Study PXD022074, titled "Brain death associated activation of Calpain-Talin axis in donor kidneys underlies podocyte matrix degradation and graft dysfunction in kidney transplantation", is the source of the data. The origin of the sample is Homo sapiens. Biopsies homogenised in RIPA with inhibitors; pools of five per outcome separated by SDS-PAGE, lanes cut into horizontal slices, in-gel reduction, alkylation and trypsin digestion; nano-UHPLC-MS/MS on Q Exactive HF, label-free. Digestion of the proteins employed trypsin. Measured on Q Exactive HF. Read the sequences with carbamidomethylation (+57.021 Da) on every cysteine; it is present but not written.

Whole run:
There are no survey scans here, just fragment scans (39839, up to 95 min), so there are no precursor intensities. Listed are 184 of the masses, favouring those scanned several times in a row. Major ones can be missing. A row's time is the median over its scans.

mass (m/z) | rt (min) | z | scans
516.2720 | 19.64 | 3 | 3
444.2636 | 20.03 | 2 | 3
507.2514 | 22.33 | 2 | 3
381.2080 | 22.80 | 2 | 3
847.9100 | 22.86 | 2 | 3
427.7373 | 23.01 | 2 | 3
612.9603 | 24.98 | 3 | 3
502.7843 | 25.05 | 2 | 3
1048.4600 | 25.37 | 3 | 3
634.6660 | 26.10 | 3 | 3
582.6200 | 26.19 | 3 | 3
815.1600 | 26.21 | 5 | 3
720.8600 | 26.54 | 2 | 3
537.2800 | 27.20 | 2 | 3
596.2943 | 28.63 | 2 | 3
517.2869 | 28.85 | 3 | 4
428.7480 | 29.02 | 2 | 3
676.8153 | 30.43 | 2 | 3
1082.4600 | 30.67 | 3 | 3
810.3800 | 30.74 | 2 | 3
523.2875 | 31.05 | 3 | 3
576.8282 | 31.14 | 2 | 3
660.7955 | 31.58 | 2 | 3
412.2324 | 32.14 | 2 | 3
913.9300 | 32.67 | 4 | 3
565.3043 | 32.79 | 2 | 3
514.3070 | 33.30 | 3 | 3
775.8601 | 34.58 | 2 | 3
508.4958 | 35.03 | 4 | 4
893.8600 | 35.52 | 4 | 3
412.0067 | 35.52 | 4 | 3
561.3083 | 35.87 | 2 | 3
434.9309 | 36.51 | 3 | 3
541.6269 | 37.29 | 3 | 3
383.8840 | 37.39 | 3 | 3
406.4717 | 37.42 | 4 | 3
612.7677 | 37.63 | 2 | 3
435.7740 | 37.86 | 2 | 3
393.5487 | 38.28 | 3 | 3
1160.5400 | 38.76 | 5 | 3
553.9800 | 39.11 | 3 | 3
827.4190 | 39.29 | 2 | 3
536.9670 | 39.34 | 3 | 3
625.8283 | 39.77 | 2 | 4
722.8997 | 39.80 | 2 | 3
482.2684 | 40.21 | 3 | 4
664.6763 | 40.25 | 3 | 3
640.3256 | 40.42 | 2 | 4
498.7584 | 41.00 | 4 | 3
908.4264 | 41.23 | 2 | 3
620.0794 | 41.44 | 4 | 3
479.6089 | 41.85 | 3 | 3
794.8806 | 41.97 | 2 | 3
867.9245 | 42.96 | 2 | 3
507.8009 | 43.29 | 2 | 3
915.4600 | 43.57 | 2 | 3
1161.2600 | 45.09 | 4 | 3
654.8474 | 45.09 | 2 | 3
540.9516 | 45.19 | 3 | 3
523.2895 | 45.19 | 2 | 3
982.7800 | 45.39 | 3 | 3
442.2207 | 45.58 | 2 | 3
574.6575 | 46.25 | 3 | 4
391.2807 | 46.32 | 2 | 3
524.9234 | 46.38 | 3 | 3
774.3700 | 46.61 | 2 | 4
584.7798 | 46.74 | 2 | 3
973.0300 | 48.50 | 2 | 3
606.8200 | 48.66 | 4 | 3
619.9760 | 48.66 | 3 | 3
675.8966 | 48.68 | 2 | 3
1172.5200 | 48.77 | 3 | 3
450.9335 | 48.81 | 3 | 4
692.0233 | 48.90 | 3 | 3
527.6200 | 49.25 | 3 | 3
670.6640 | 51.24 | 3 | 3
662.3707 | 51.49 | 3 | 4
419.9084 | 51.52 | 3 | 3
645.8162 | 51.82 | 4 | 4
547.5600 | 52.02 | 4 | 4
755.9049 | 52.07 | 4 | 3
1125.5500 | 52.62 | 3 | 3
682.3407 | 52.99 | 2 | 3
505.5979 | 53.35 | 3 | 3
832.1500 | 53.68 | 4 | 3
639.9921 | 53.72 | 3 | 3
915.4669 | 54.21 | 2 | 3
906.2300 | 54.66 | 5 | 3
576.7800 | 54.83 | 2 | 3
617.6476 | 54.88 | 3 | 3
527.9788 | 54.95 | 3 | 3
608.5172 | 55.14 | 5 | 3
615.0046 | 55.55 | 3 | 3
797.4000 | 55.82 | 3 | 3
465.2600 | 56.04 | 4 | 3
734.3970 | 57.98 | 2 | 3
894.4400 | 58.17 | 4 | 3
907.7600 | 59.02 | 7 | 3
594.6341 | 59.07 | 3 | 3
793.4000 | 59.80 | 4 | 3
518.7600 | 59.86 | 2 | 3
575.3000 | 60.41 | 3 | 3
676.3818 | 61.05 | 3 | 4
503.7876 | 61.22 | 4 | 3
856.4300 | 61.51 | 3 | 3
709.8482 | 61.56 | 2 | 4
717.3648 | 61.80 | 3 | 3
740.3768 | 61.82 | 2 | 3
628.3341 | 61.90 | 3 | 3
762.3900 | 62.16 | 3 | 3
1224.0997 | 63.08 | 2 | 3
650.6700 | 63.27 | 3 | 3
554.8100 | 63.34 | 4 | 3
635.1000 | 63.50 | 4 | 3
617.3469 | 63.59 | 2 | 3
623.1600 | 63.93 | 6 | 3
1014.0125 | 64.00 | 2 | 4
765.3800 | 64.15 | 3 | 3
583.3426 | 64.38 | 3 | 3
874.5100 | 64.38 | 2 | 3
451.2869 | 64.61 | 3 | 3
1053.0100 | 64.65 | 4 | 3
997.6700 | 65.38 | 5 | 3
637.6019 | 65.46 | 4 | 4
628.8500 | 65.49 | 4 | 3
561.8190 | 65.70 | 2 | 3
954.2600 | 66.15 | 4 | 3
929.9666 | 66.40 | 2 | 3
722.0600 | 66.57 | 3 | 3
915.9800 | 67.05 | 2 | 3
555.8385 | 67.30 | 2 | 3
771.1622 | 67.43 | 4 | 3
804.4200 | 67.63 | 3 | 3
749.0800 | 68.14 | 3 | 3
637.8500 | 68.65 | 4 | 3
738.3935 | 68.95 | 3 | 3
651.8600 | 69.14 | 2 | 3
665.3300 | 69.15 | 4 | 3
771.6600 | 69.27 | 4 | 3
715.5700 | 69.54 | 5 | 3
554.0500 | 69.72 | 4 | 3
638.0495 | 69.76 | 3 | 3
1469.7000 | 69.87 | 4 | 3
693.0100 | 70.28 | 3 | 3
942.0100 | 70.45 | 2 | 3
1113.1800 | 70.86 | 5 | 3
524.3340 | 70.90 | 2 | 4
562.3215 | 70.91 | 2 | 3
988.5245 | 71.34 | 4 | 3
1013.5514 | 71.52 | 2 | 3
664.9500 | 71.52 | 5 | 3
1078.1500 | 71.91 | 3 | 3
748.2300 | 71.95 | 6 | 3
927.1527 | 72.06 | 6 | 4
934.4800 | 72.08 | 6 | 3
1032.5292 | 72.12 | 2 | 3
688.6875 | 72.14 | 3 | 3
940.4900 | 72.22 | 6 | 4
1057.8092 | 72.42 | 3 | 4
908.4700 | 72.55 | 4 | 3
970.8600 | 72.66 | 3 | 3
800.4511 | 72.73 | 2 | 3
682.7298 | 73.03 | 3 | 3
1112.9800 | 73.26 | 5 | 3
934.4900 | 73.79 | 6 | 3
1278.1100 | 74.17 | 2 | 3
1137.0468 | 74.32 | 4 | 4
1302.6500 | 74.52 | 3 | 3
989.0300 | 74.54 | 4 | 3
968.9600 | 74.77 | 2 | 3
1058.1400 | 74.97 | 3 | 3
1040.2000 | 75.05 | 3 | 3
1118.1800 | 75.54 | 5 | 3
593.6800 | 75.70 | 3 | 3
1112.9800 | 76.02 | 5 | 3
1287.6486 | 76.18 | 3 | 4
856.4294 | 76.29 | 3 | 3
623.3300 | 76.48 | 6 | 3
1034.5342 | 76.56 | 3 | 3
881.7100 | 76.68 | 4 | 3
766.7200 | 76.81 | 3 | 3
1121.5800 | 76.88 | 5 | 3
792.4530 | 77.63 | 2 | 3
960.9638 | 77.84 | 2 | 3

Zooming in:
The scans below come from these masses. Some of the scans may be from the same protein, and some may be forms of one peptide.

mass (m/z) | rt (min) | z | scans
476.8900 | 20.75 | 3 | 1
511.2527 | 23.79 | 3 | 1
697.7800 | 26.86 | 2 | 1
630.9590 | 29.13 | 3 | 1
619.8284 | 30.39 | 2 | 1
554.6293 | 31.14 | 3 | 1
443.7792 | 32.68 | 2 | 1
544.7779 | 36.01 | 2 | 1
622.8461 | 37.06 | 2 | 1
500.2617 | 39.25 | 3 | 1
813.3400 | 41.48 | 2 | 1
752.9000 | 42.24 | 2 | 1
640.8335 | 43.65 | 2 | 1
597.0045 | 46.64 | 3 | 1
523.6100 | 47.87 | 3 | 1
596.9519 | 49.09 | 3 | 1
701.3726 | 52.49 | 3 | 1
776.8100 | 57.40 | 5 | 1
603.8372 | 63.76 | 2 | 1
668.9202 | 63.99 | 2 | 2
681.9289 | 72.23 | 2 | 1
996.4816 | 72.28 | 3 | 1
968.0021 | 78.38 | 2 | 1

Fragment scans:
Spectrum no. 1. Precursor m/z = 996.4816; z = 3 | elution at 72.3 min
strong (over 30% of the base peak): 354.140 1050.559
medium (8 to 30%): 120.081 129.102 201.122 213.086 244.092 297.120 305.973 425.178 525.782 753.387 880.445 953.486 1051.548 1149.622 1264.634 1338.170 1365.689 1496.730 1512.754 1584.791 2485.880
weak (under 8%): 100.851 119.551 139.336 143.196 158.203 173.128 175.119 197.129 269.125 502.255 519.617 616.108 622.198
Matched peaks:
120.081 → imm(F)
173.128 → int. SI-28
175.119 → y1
197.129 → int. VP
201.122 → int. SI
244.092 → b3
297.120 → b4-18
354.140 → b5-18
425.178 → b6-18
525.782 → y9^2+
753.387 → y6
953.486 → y8
1050.559 → y9
1149.622 → y10
1264.634 → y11
1365.689 → y12
1512.754 → y13
Peptide candidates: {"EGGAGAVDEDDFIKAFTDVPSIQIYSSR": 0.90}
Source protein: CLIP-associating protein 2 (CLASP2, O75122)

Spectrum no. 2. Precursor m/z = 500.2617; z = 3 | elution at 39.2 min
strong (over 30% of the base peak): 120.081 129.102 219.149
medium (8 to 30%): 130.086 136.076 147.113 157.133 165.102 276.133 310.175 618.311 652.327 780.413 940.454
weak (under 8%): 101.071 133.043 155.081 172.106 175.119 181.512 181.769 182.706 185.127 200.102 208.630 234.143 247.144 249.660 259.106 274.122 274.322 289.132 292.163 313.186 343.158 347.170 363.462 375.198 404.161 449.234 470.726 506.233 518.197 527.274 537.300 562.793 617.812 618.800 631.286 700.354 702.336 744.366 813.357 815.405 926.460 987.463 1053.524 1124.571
Matched peaks:
101.071 → imm(Q)
120.081 → imm(F)
129.102 → y1-18
130.086 → y1-17
133.043 → imm(C(cam))
136.076 → imm(Y)
147.113 → y1
157.133 → int. AL-28
172.106 → int. QA-28
185.127 → int. AL
200.102 → int. QA
219.149 → a2
247.144 → b2
274.122 → int. LC
276.133 → int. FQ
289.132 → int. CK
292.163 → y2-18
310.175 → y2
313.186 → int. QAL
343.158 → int. DNI
347.170 → int. FQA
375.198 → b3
404.161 → int. CKD
470.726 → y7^2+
518.197 → int. CKDN
527.274 → y8^2+
537.300 → y4
562.793 → y9^2+
617.812 → y10-18^2+
618.311 → y10-17^2+
652.327 → y5
700.354 → y11^2+
702.336 → b6-17
780.413 → y6
940.454 → y7
1053.524 → y8
1124.571 → y9
Peptide candidates: {"VFQALCKDNIYK": 0.99}
Source protein: Solute carrier family 12 member 1 (SLC12A1, Q13621)

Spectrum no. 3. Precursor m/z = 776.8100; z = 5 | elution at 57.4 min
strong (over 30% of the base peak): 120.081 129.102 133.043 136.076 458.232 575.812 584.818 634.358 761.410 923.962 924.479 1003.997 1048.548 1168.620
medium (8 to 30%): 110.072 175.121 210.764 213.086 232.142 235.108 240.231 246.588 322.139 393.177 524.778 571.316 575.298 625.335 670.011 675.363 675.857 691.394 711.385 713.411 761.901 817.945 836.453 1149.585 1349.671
Matched peaks:
110.072 → imm(H)
129.102 → a2
133.043 → imm(C(cam))
136.076 → imm(Y)
175.121 → y1
213.086 → int. PD
232.142 → y2
235.108 → int. AY
322.139 → int. SAY
393.177 → int. SAYA
458.232 → y4
524.778 → y9^2+
575.298 → y10^2+
575.812 → b12-18^2+
584.818 → b12^2+
634.358 → b13^2+
675.363 → y12^2+
761.410 → y14^2+
817.945 → y15^2+
1003.997 → y18^2+
1048.548 → y9
1149.585 → y10
1168.620 → b12
Peptide candidates: {"VGTETVRAPGSLVISAYAVCPDITATVTPDLKHPEGR at M+2": 0.90}
Source protein: Phosphoribosylformylglycinamidine synthase (PFAS, O15067)

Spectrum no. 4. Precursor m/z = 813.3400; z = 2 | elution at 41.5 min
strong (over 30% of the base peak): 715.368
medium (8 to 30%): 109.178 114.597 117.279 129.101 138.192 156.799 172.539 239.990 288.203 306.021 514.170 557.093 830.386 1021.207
Matched peaks:
288.203 → y2
715.368 → y6
830.386 → y7
Peptide candidates: {"ESDSMM[Oxidation]VDPTNDIR": 0.35, "ESDSM[Oxidation]MVDPTNDIR": 0.25, "other": 0.40}
Source protein: Solute carrier family 12 member 1 (SLC12A1, Q13621), if the peptide is right

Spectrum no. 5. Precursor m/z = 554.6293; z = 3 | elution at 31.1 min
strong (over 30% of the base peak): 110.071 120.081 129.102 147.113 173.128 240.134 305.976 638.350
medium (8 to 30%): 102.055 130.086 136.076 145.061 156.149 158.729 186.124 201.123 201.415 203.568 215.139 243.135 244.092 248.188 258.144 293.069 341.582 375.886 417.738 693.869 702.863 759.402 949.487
Matched peaks:
102.055 → imm(E)
129.102 → y1-18
130.086 → y1-17
145.061 → b2
147.113 → y1
240.134 → b3-18
258.144 → b3
417.738 → y7^2+
638.350 → y11^2+
693.869 → y12-18^2+
702.863 → y12^2+
759.402 → y13^2+
949.487 → y8
Peptide candidates: {"GSLENVLDSKDKTQK": 0.90}
Source protein: Ubiquitin carboxyl-terminal hydrolase 8 (USP8, P40818)

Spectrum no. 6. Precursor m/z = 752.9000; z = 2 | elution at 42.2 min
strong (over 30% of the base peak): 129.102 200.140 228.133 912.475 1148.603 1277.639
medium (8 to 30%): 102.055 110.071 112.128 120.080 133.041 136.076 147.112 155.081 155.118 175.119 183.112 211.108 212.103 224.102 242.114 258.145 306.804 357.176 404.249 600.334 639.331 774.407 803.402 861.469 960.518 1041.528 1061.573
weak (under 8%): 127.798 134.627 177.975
Matched peaks:
102.055 → imm(E)
129.102 → y1-18
147.112 → y1
200.140 → a2
211.108 → b2-17
228.133 → b2
258.145 → y2-18
357.176 → b3
404.249 → y3
639.331 → y11^2+
861.469 → y7
960.518 → y8
1061.573 → y9
1148.603 → y10
1277.639 → y11
Peptide candidates: {"NLESTVSQIEKEK": 0.99}
Source protein: Rho-associated protein kinase 1 (ROCK1, Q13464)

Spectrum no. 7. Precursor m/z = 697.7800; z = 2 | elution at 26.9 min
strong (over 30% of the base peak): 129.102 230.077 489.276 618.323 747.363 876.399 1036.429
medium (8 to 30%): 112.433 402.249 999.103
Matched peaks:
230.077 → b2
402.249 → y4
489.276 → y5
618.323 → y6
747.363 → y7
876.399 → y8
1036.429 → y9
Peptide candidates: {"DNECEEESGGIR": 0.99}
Source protein: Solute carrier family 12 member 1 (SLC12A1, Q13621)

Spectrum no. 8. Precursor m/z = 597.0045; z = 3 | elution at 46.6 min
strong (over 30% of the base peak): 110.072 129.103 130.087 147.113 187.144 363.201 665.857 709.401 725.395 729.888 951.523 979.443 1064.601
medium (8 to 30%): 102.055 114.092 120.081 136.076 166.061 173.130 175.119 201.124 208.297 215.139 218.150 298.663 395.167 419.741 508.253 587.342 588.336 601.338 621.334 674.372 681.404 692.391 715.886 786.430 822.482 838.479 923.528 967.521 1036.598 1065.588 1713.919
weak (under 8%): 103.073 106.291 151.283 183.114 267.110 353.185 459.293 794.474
Matched peaks:
102.055 → imm(E)
110.072 → imm(H)
114.092 → a1
129.103 → y1-18
130.087 → y1-17
147.113 → y1
201.124 → y2-17
218.150 → y2
267.110 → int. HE
298.663 → b5^2+
363.201 → y6^2+
395.167 → int. HEQ
419.741 → y7^2+
459.293 → y4
508.253 → int. IHEQ
588.336 → y5
601.338 → b10^2+
665.857 → b11^2+
681.404 → a6
709.401 → b6
725.395 → y6
729.888 → b12^2+
786.430 → b13^2+
822.482 → b7
838.479 → y7
923.528 → a8
951.523 → b8
967.521 → y8
1064.601 → b9
Peptide candidates: {"[Acetyl]-VNRPSLLEIHEQLAK": 0.50, "other": 0.50}
Source protein: Solute carrier family 12 member 1 (SLC12A1, Q13621), if the peptide is right

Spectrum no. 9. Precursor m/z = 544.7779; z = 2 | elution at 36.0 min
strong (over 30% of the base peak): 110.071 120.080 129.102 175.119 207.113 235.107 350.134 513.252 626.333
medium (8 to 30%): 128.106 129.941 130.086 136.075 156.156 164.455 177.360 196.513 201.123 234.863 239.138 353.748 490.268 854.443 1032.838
Matched peaks:
110.071 → imm(H)
120.080 → imm(F)
175.119 → y1
201.123 → int. IS
207.113 → a2
235.107 → b2
350.134 → b3
513.252 → y4
626.333 → y5
854.443 → y7
Peptide candidates: {"SFDLISHNR": 0.99}
Source protein: Arf-GAP with SH3 domain, ANK repeat and PH domain-containing protein 1 (ASAP1, Q9ULH1)

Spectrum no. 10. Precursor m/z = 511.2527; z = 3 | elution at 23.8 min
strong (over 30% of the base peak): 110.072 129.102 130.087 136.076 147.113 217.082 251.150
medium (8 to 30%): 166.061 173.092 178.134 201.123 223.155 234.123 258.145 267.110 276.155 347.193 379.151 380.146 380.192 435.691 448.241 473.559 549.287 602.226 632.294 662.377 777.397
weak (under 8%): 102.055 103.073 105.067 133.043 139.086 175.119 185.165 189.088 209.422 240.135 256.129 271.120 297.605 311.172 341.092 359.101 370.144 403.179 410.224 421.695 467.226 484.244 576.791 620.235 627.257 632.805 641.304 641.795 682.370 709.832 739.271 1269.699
Matched peaks:
102.055 → imm(E)
110.072 → imm(H)
129.102 → y1-18
130.087 → y1-17
133.043 → imm(C(cam))
147.113 → y1
173.092 → int. TA
189.088 → int. ES-28
217.082 → int. ES
223.155 → a2
251.150 → b2
258.145 → y2-18
267.110 → int. HE
276.155 → y2
347.193 → y3
380.192 → b3
435.691 → b7^2+
448.241 → y4
467.226 → b4
473.559 → y12^3+
549.287 → y5
627.257 → b5
632.294 → y11-18^2+
641.304 → y11^2+
662.377 → y6
709.832 → y12^2+
777.397 → y7
Peptide candidates: {"LHESCKDLTTAEK": 0.99}
Source protein: Solute carrier family 12 member 1 (SLC12A1, Q13621)

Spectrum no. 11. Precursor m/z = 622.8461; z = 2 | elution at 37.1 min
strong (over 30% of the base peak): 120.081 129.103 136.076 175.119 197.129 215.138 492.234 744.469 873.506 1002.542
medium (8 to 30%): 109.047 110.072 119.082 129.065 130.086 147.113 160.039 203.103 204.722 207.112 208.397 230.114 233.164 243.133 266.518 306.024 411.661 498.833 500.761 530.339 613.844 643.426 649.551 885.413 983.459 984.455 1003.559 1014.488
Matched peaks:
175.119 → y1
215.138 → a2
243.133 → b2
530.339 → y4
613.844 → precursor-18^2+
643.426 → y5
744.469 → y6
873.506 → y7
1002.542 → y8
Peptide candidates: {"ELEETLNKIR": 0.98}
Source protein: CLIP-associating protein 2 (CLASP2, O75122)

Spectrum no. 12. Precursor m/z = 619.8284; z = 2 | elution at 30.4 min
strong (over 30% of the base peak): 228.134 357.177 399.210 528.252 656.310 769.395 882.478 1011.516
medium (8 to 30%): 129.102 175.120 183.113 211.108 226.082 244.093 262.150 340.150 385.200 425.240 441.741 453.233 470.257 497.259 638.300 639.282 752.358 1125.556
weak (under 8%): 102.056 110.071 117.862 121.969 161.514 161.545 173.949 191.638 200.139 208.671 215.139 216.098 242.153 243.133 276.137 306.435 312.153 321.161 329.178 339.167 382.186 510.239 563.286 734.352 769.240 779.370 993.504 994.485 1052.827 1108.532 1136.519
Matched peaks:
102.056 → imm(E)
110.071 → imm(H)
175.120 → y1
200.139 → a2
211.108 → b2-17
215.139 → int. EL-28
216.098 → int. NE-28
226.082 → int. NE-18
228.134 → b2
243.133 → int. EL
244.093 → int. NE
262.150 → y2
329.178 → a3
339.167 → b3-18
340.150 → b3-17
357.177 → b3
382.186 → y3-17
385.200 → y6^2+
399.210 → y3
441.741 → y7^2+
453.233 → b4-17
470.257 → b4
497.259 → y8-18^2+
510.239 → y4-18
528.252 → y4
563.286 → y9^2+
638.300 → y5-18
639.282 → y5-17
656.310 → y5
769.395 → y6
882.478 → y7
993.504 → y8-18
994.485 → y8-17
1011.516 → y8
1108.532 → y9-17
1125.556 → y9
Peptide candidates: {"LNELLQEHSR": 0.99}
Source protein: Solute carrier family 12 member 1 (SLC12A1, Q13621)

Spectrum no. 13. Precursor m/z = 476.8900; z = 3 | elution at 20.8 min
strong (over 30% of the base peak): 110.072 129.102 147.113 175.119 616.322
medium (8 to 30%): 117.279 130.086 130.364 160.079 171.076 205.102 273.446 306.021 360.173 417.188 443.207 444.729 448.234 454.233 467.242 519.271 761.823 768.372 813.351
Matched peaks:
110.072 → imm(H)
175.119 → y1
448.234 → y3
519.271 → y4
616.322 → y5
813.351 → b8
Peptide candidates: {"KGHSSDSNPAICR": 0.90}
Source protein: RRP12-like protein (RRP12, Q5JTH9)

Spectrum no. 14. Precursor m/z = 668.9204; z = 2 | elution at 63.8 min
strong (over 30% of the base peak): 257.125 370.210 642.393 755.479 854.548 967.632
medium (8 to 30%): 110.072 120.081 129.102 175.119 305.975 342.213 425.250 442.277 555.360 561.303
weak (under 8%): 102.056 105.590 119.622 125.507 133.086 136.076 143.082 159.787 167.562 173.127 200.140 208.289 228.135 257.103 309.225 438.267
Matched peaks:
143.082 → b2
175.119 → y1
200.140 → int. NL-28
228.135 → int. NL
257.125 → b3
342.213 → a4
370.210 → b4
425.250 → y4-17
442.277 → y4
555.360 → y5
642.393 → y6
755.479 → y7
854.548 → y8
967.632 → y9
Peptide candidates: {"AANLIVLSLPVAR": 0.99}
Source protein: Solute carrier family 12 member 1 (SLC12A1, Q13621)

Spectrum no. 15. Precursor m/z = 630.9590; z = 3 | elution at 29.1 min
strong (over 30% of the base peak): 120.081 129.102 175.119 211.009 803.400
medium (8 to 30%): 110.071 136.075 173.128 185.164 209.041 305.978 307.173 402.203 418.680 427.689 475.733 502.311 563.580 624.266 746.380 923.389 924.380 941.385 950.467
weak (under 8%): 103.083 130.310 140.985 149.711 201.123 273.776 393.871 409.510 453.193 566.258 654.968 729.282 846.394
Matched peaks:
110.071 → imm(H)
120.081 → imm(F)
136.075 → imm(Y)
175.119 → y1
307.173 → y5-18^2+
402.203 → y7^2+
418.680 → b7-18^2+
427.689 → b7^2+
475.733 → y8^2+
502.311 → y4
566.258 → y14^3+
624.266 → b5
746.380 → y6
803.400 → y7
923.389 → b8-18
941.385 → b8
950.467 → y8
Peptide candidates: {"PPHYEETSFGDEAQKR": 0.90}
Source protein: Solute carrier family 12 member 1 (SLC12A1, Q13621)

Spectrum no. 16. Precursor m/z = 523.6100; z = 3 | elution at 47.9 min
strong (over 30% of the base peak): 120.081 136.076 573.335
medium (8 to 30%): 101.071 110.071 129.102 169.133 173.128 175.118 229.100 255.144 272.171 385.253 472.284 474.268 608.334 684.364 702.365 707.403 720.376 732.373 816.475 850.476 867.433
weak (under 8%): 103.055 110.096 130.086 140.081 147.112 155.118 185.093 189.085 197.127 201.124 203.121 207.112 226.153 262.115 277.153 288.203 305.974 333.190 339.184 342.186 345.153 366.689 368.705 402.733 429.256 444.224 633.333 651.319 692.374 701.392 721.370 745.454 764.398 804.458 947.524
Matched peaks:
101.071 → imm(Q)
173.128 → a2
175.118 → y1
201.124 → b2
333.190 → y3
366.689 → y7^2+
429.256 → y4-17
444.224 → y9-17^2+
732.373 → y7
Peptide candidates: {"VTAPQPAATNGDLASR": 0.80, "other": 0.20}
Source protein: Calcium-transporting ATPase type 2C member 1 (ATP2C1, P98194), if the peptide is right

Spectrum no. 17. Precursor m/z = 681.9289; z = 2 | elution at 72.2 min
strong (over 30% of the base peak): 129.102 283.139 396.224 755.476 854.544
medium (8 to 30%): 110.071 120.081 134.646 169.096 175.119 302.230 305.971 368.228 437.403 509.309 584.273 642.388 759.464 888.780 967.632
Compared with scan 14, the neutral mass is about 26.02 Da heavier. Shared peaks include that scan's y1, y6, y7, y8 and y9. Shifted by that mass: scan 14's b2 to 169.096, b3 to 283.139, b4 to 396.224.
Matched peaks:
169.096 → b2
175.119 → y1
283.139 → b3
368.228 → a4
396.224 → b4
509.309 → b5
642.388 → y6
755.476 → y7
854.544 → y8
967.632 → y9
Peptide candidates: {"[Delta:H(2)C(2)]-AANLIVLSLPVAR": 0.85, "other": 0.15}
Source protein: Solute carrier family 12 member 1 (SLC12A1, Q13621)

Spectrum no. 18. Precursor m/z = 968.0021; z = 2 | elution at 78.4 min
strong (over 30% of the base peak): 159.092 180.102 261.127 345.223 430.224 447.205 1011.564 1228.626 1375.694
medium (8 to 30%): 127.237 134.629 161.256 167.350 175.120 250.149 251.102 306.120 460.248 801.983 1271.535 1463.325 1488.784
Matched peaks:
159.092 → imm(W)
175.120 → y1
261.127 → b2
345.223 → y3
447.205 → b3
460.248 → y4
1011.564 → y9
1228.626 → y11
1375.694 → y12
1488.784 → y13
Peptide candidates: {"LM[Oxidation]WLFGCPLLLDDVAR": 0.99}
Source protein: Phosphoribosylformylglycinamidine synthase (PFAS, O15067)

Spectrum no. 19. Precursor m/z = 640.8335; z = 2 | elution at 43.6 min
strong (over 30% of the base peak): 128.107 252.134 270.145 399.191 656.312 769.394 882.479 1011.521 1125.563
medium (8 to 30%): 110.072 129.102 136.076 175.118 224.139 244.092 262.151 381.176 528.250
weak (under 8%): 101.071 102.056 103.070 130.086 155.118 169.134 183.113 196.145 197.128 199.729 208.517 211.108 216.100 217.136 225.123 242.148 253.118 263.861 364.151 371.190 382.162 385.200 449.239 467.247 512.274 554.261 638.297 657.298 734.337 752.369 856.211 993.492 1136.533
Compared with scan 12, this peptide measures about 42.01 Da heavier. Shared peaks include scan 12's y2, y4, y5, y6, y6^2+, y7, y8 and y9. Moved by the same mass: scan 12's b2 to 270.145, b3 to 399.191, b4 to 512.274.
Matched peaks:
101.071 → imm(Q)
102.056 → imm(E)
110.072 → imm(H)
128.107 → a1
175.118 → y1
216.100 → int. NE-28
242.148 → a2
244.092 → int. NE
252.134 → b2-18
253.118 → b2-17
262.151 → y2
270.145 → b2
371.190 → a3
381.176 → b3-18
382.162 → b3-17
385.200 → y6^2+
399.191 → b3
512.274 → b4
528.250 → y4
638.297 → y5-18
656.312 → y5
752.369 → y6-17
769.394 → y6
882.479 → y7
1011.521 → y8
1125.563 → y9
Peptide candidates: {"[Acetyl]-LNELLQEHSR": 0.60, "other": 0.40}
Source protein: Solute carrier family 12 member 1 (SLC12A1, Q13621), if the peptide is right

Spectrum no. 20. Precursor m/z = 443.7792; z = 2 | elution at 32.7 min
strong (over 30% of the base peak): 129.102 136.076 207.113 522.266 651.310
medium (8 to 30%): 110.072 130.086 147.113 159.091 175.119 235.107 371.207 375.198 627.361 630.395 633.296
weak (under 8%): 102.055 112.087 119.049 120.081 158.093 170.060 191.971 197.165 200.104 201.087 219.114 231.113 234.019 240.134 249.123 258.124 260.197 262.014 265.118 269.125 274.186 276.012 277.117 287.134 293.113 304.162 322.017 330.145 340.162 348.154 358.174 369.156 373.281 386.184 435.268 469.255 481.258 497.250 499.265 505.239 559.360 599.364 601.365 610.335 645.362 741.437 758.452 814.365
Matched peaks:
129.102 → y1-18
130.086 → y1-17
147.113 → y1
159.091 → imm(W)
240.134 → b2-17
260.197 → y2
373.281 → y3
435.268 → precursor-17^2+
497.250 → b4-17
559.360 → y4
599.364 → a5
610.335 → b5-17
627.361 → b5
630.395 → y5
758.452 → y6
Peptide candidates: {"KQAWLIK": 0.99}
Source protein: Solute carrier family 12 member 1 (SLC12A1, Q13621)

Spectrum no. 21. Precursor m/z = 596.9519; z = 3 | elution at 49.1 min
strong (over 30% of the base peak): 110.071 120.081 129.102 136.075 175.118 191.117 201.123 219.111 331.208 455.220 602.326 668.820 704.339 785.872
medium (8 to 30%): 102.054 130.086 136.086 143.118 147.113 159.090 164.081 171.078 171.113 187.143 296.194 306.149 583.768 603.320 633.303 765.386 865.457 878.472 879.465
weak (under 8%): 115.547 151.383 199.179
Matched peaks:
120.081 → imm(F)
136.075 → imm(Y)
143.118 → int. AV-28
171.113 → int. AV
175.118 → y1
191.117 → a2
219.111 → b2
331.208 → y3
455.220 → y7^2+
583.768 → y10^2+
602.326 → y5
633.303 → y11^2+
668.820 → y12^2+
704.339 → y13^2+
765.386 → b8
785.872 → y14^2+
Peptide candidates: {"AFYAAVAADCFRDGVR": 0.99}
Source protein: Solute carrier family 12 member 1 (SLC12A1, Q13621)

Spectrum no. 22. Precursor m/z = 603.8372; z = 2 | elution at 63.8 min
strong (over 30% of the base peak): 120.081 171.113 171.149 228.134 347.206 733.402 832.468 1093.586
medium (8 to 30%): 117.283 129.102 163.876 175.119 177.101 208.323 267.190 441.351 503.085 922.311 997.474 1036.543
Matched peaks:
120.081 → imm(F)
171.113 → b2
175.119 → y1
228.134 → b3
733.402 → y6
832.468 → y7
1093.586 → y10
Peptide candidates: {"LGGFVMNILSR": 0.99}
Source protein: Symplekin (SYMPK, Q92797)

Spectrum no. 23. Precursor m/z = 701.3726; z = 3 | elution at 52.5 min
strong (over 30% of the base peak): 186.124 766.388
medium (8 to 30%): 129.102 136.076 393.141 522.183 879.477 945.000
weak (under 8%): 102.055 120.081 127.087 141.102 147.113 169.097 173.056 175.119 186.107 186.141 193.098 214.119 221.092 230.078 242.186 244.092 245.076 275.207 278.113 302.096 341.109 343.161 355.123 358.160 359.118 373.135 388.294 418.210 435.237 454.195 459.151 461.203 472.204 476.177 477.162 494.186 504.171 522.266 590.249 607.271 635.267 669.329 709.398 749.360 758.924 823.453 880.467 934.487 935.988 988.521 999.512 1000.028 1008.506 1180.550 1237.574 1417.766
Matched peaks:
102.055 → imm(E)
129.102 → y1-18
147.113 → y1
186.124 → a2
214.119 → b2
275.207 → y2
343.161 → b3
355.123 → int. ENE-18
358.160 → int. LED
373.135 → int. ENE
388.294 → y3
472.204 → int. VENE
709.398 → y12^2+
758.924 → y13^2+
823.453 → y14^2+
880.467 → y15^2+
935.988 → y16-18^2+
945.000 → y16^2+
988.521 → y8
1417.766 → y12
Peptide candidates: {"NVENEVSTLKDQLEDLKK": 0.99}
Source protein: Rho-associated protein kinase 1 (ROCK1, Q13464)

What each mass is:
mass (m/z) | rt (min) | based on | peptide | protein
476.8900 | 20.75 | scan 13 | KGHSSDSNPAICR | RRP12
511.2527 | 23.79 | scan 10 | LHESCKDLTTAEK | SLC12A1
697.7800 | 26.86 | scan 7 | DNECEEESGGIR | SLC12A1
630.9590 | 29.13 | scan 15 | PPHYEETSFGDEAQKR | SLC12A1
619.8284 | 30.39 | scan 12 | LNELLQEHSR | SLC12A1
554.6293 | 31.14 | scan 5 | GSLENVLDSKDKTQK | USP8
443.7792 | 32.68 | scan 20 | KQAWLIK | SLC12A1
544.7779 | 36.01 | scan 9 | SFDLISHNR | ASAP1
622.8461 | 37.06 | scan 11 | ELEETLNKIR | CLASP2
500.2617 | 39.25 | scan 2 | VFQALCKDNIYK | SLC12A1
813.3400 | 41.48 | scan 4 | ESDSMM[Oxidation]VDPTNDIR (only a guess) | SLC12A1, if the peptide is right
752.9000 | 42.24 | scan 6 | NLESTVSQIEKEK | ROCK1
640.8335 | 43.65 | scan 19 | [Acetyl]-LNELLQEHSR (uncertain) | SLC12A1, if the peptide is right
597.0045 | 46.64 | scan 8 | [Acetyl]-VNRPSLLEIHEQLAK (uncertain) | SLC12A1, if the peptide is right
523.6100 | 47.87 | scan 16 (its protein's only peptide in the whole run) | VTAPQPAATNGDLASR (uncertain) | ATP2C1, if the peptide is right (rests on one peptide)
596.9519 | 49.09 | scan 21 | AFYAAVAADCFRDGVR | SLC12A1
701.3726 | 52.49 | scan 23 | NVENEVSTLKDQLEDLKK | ROCK1
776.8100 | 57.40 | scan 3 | VGTETVRAPGSLVISAYAVCPDITATVTPDLKHPEGR at M+2 | PFAS
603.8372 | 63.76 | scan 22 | LGGFVMNILSR | SYMPK
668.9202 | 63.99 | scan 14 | AANLIVLSLPVAR | SLC12A1
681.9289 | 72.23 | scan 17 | [Delta:H(2)C(2)]-AANLIVLSLPVAR | SLC12A1
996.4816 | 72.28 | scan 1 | EGGAGAVDEDDFIKAFTDVPSIQIYSSR | CLASP2
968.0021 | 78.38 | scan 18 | LM[Oxidation]WLFGCPLLLDDVAR | PFAS

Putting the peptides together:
- Scans 1 and 11: 2 peptides of CLIP-associating protein 2 (CLASP2, O75122). These scans cover residues 59-96 of its 1294 residues.
- Scans 2, 7, 10, 12, 14, 15, 17, 20 and 21: 8 peptides of Solute carrier family 12 member 1 (SLC12A1, Q13621). These scans cover residues 42-57, 518-529, 735-741, 746-761, 847-858, 1000-1012 and 1039-1061 of its 1099 residues. Scans 4, 8 and 19 may belong here too.
- Scans 3 and 18: 2 peptides of Phosphoribosylformylglycinamidine synthase (PFAS, O15067). These scans cover residues 60-75 and 812-848 of its 1338 residues.
- Scans 6 and 23: 2 peptides of Rho-associated protein kinase 1 (ROCK1, Q13464). These scans cover residues 476-488 and 511-528 of its 1354 residues.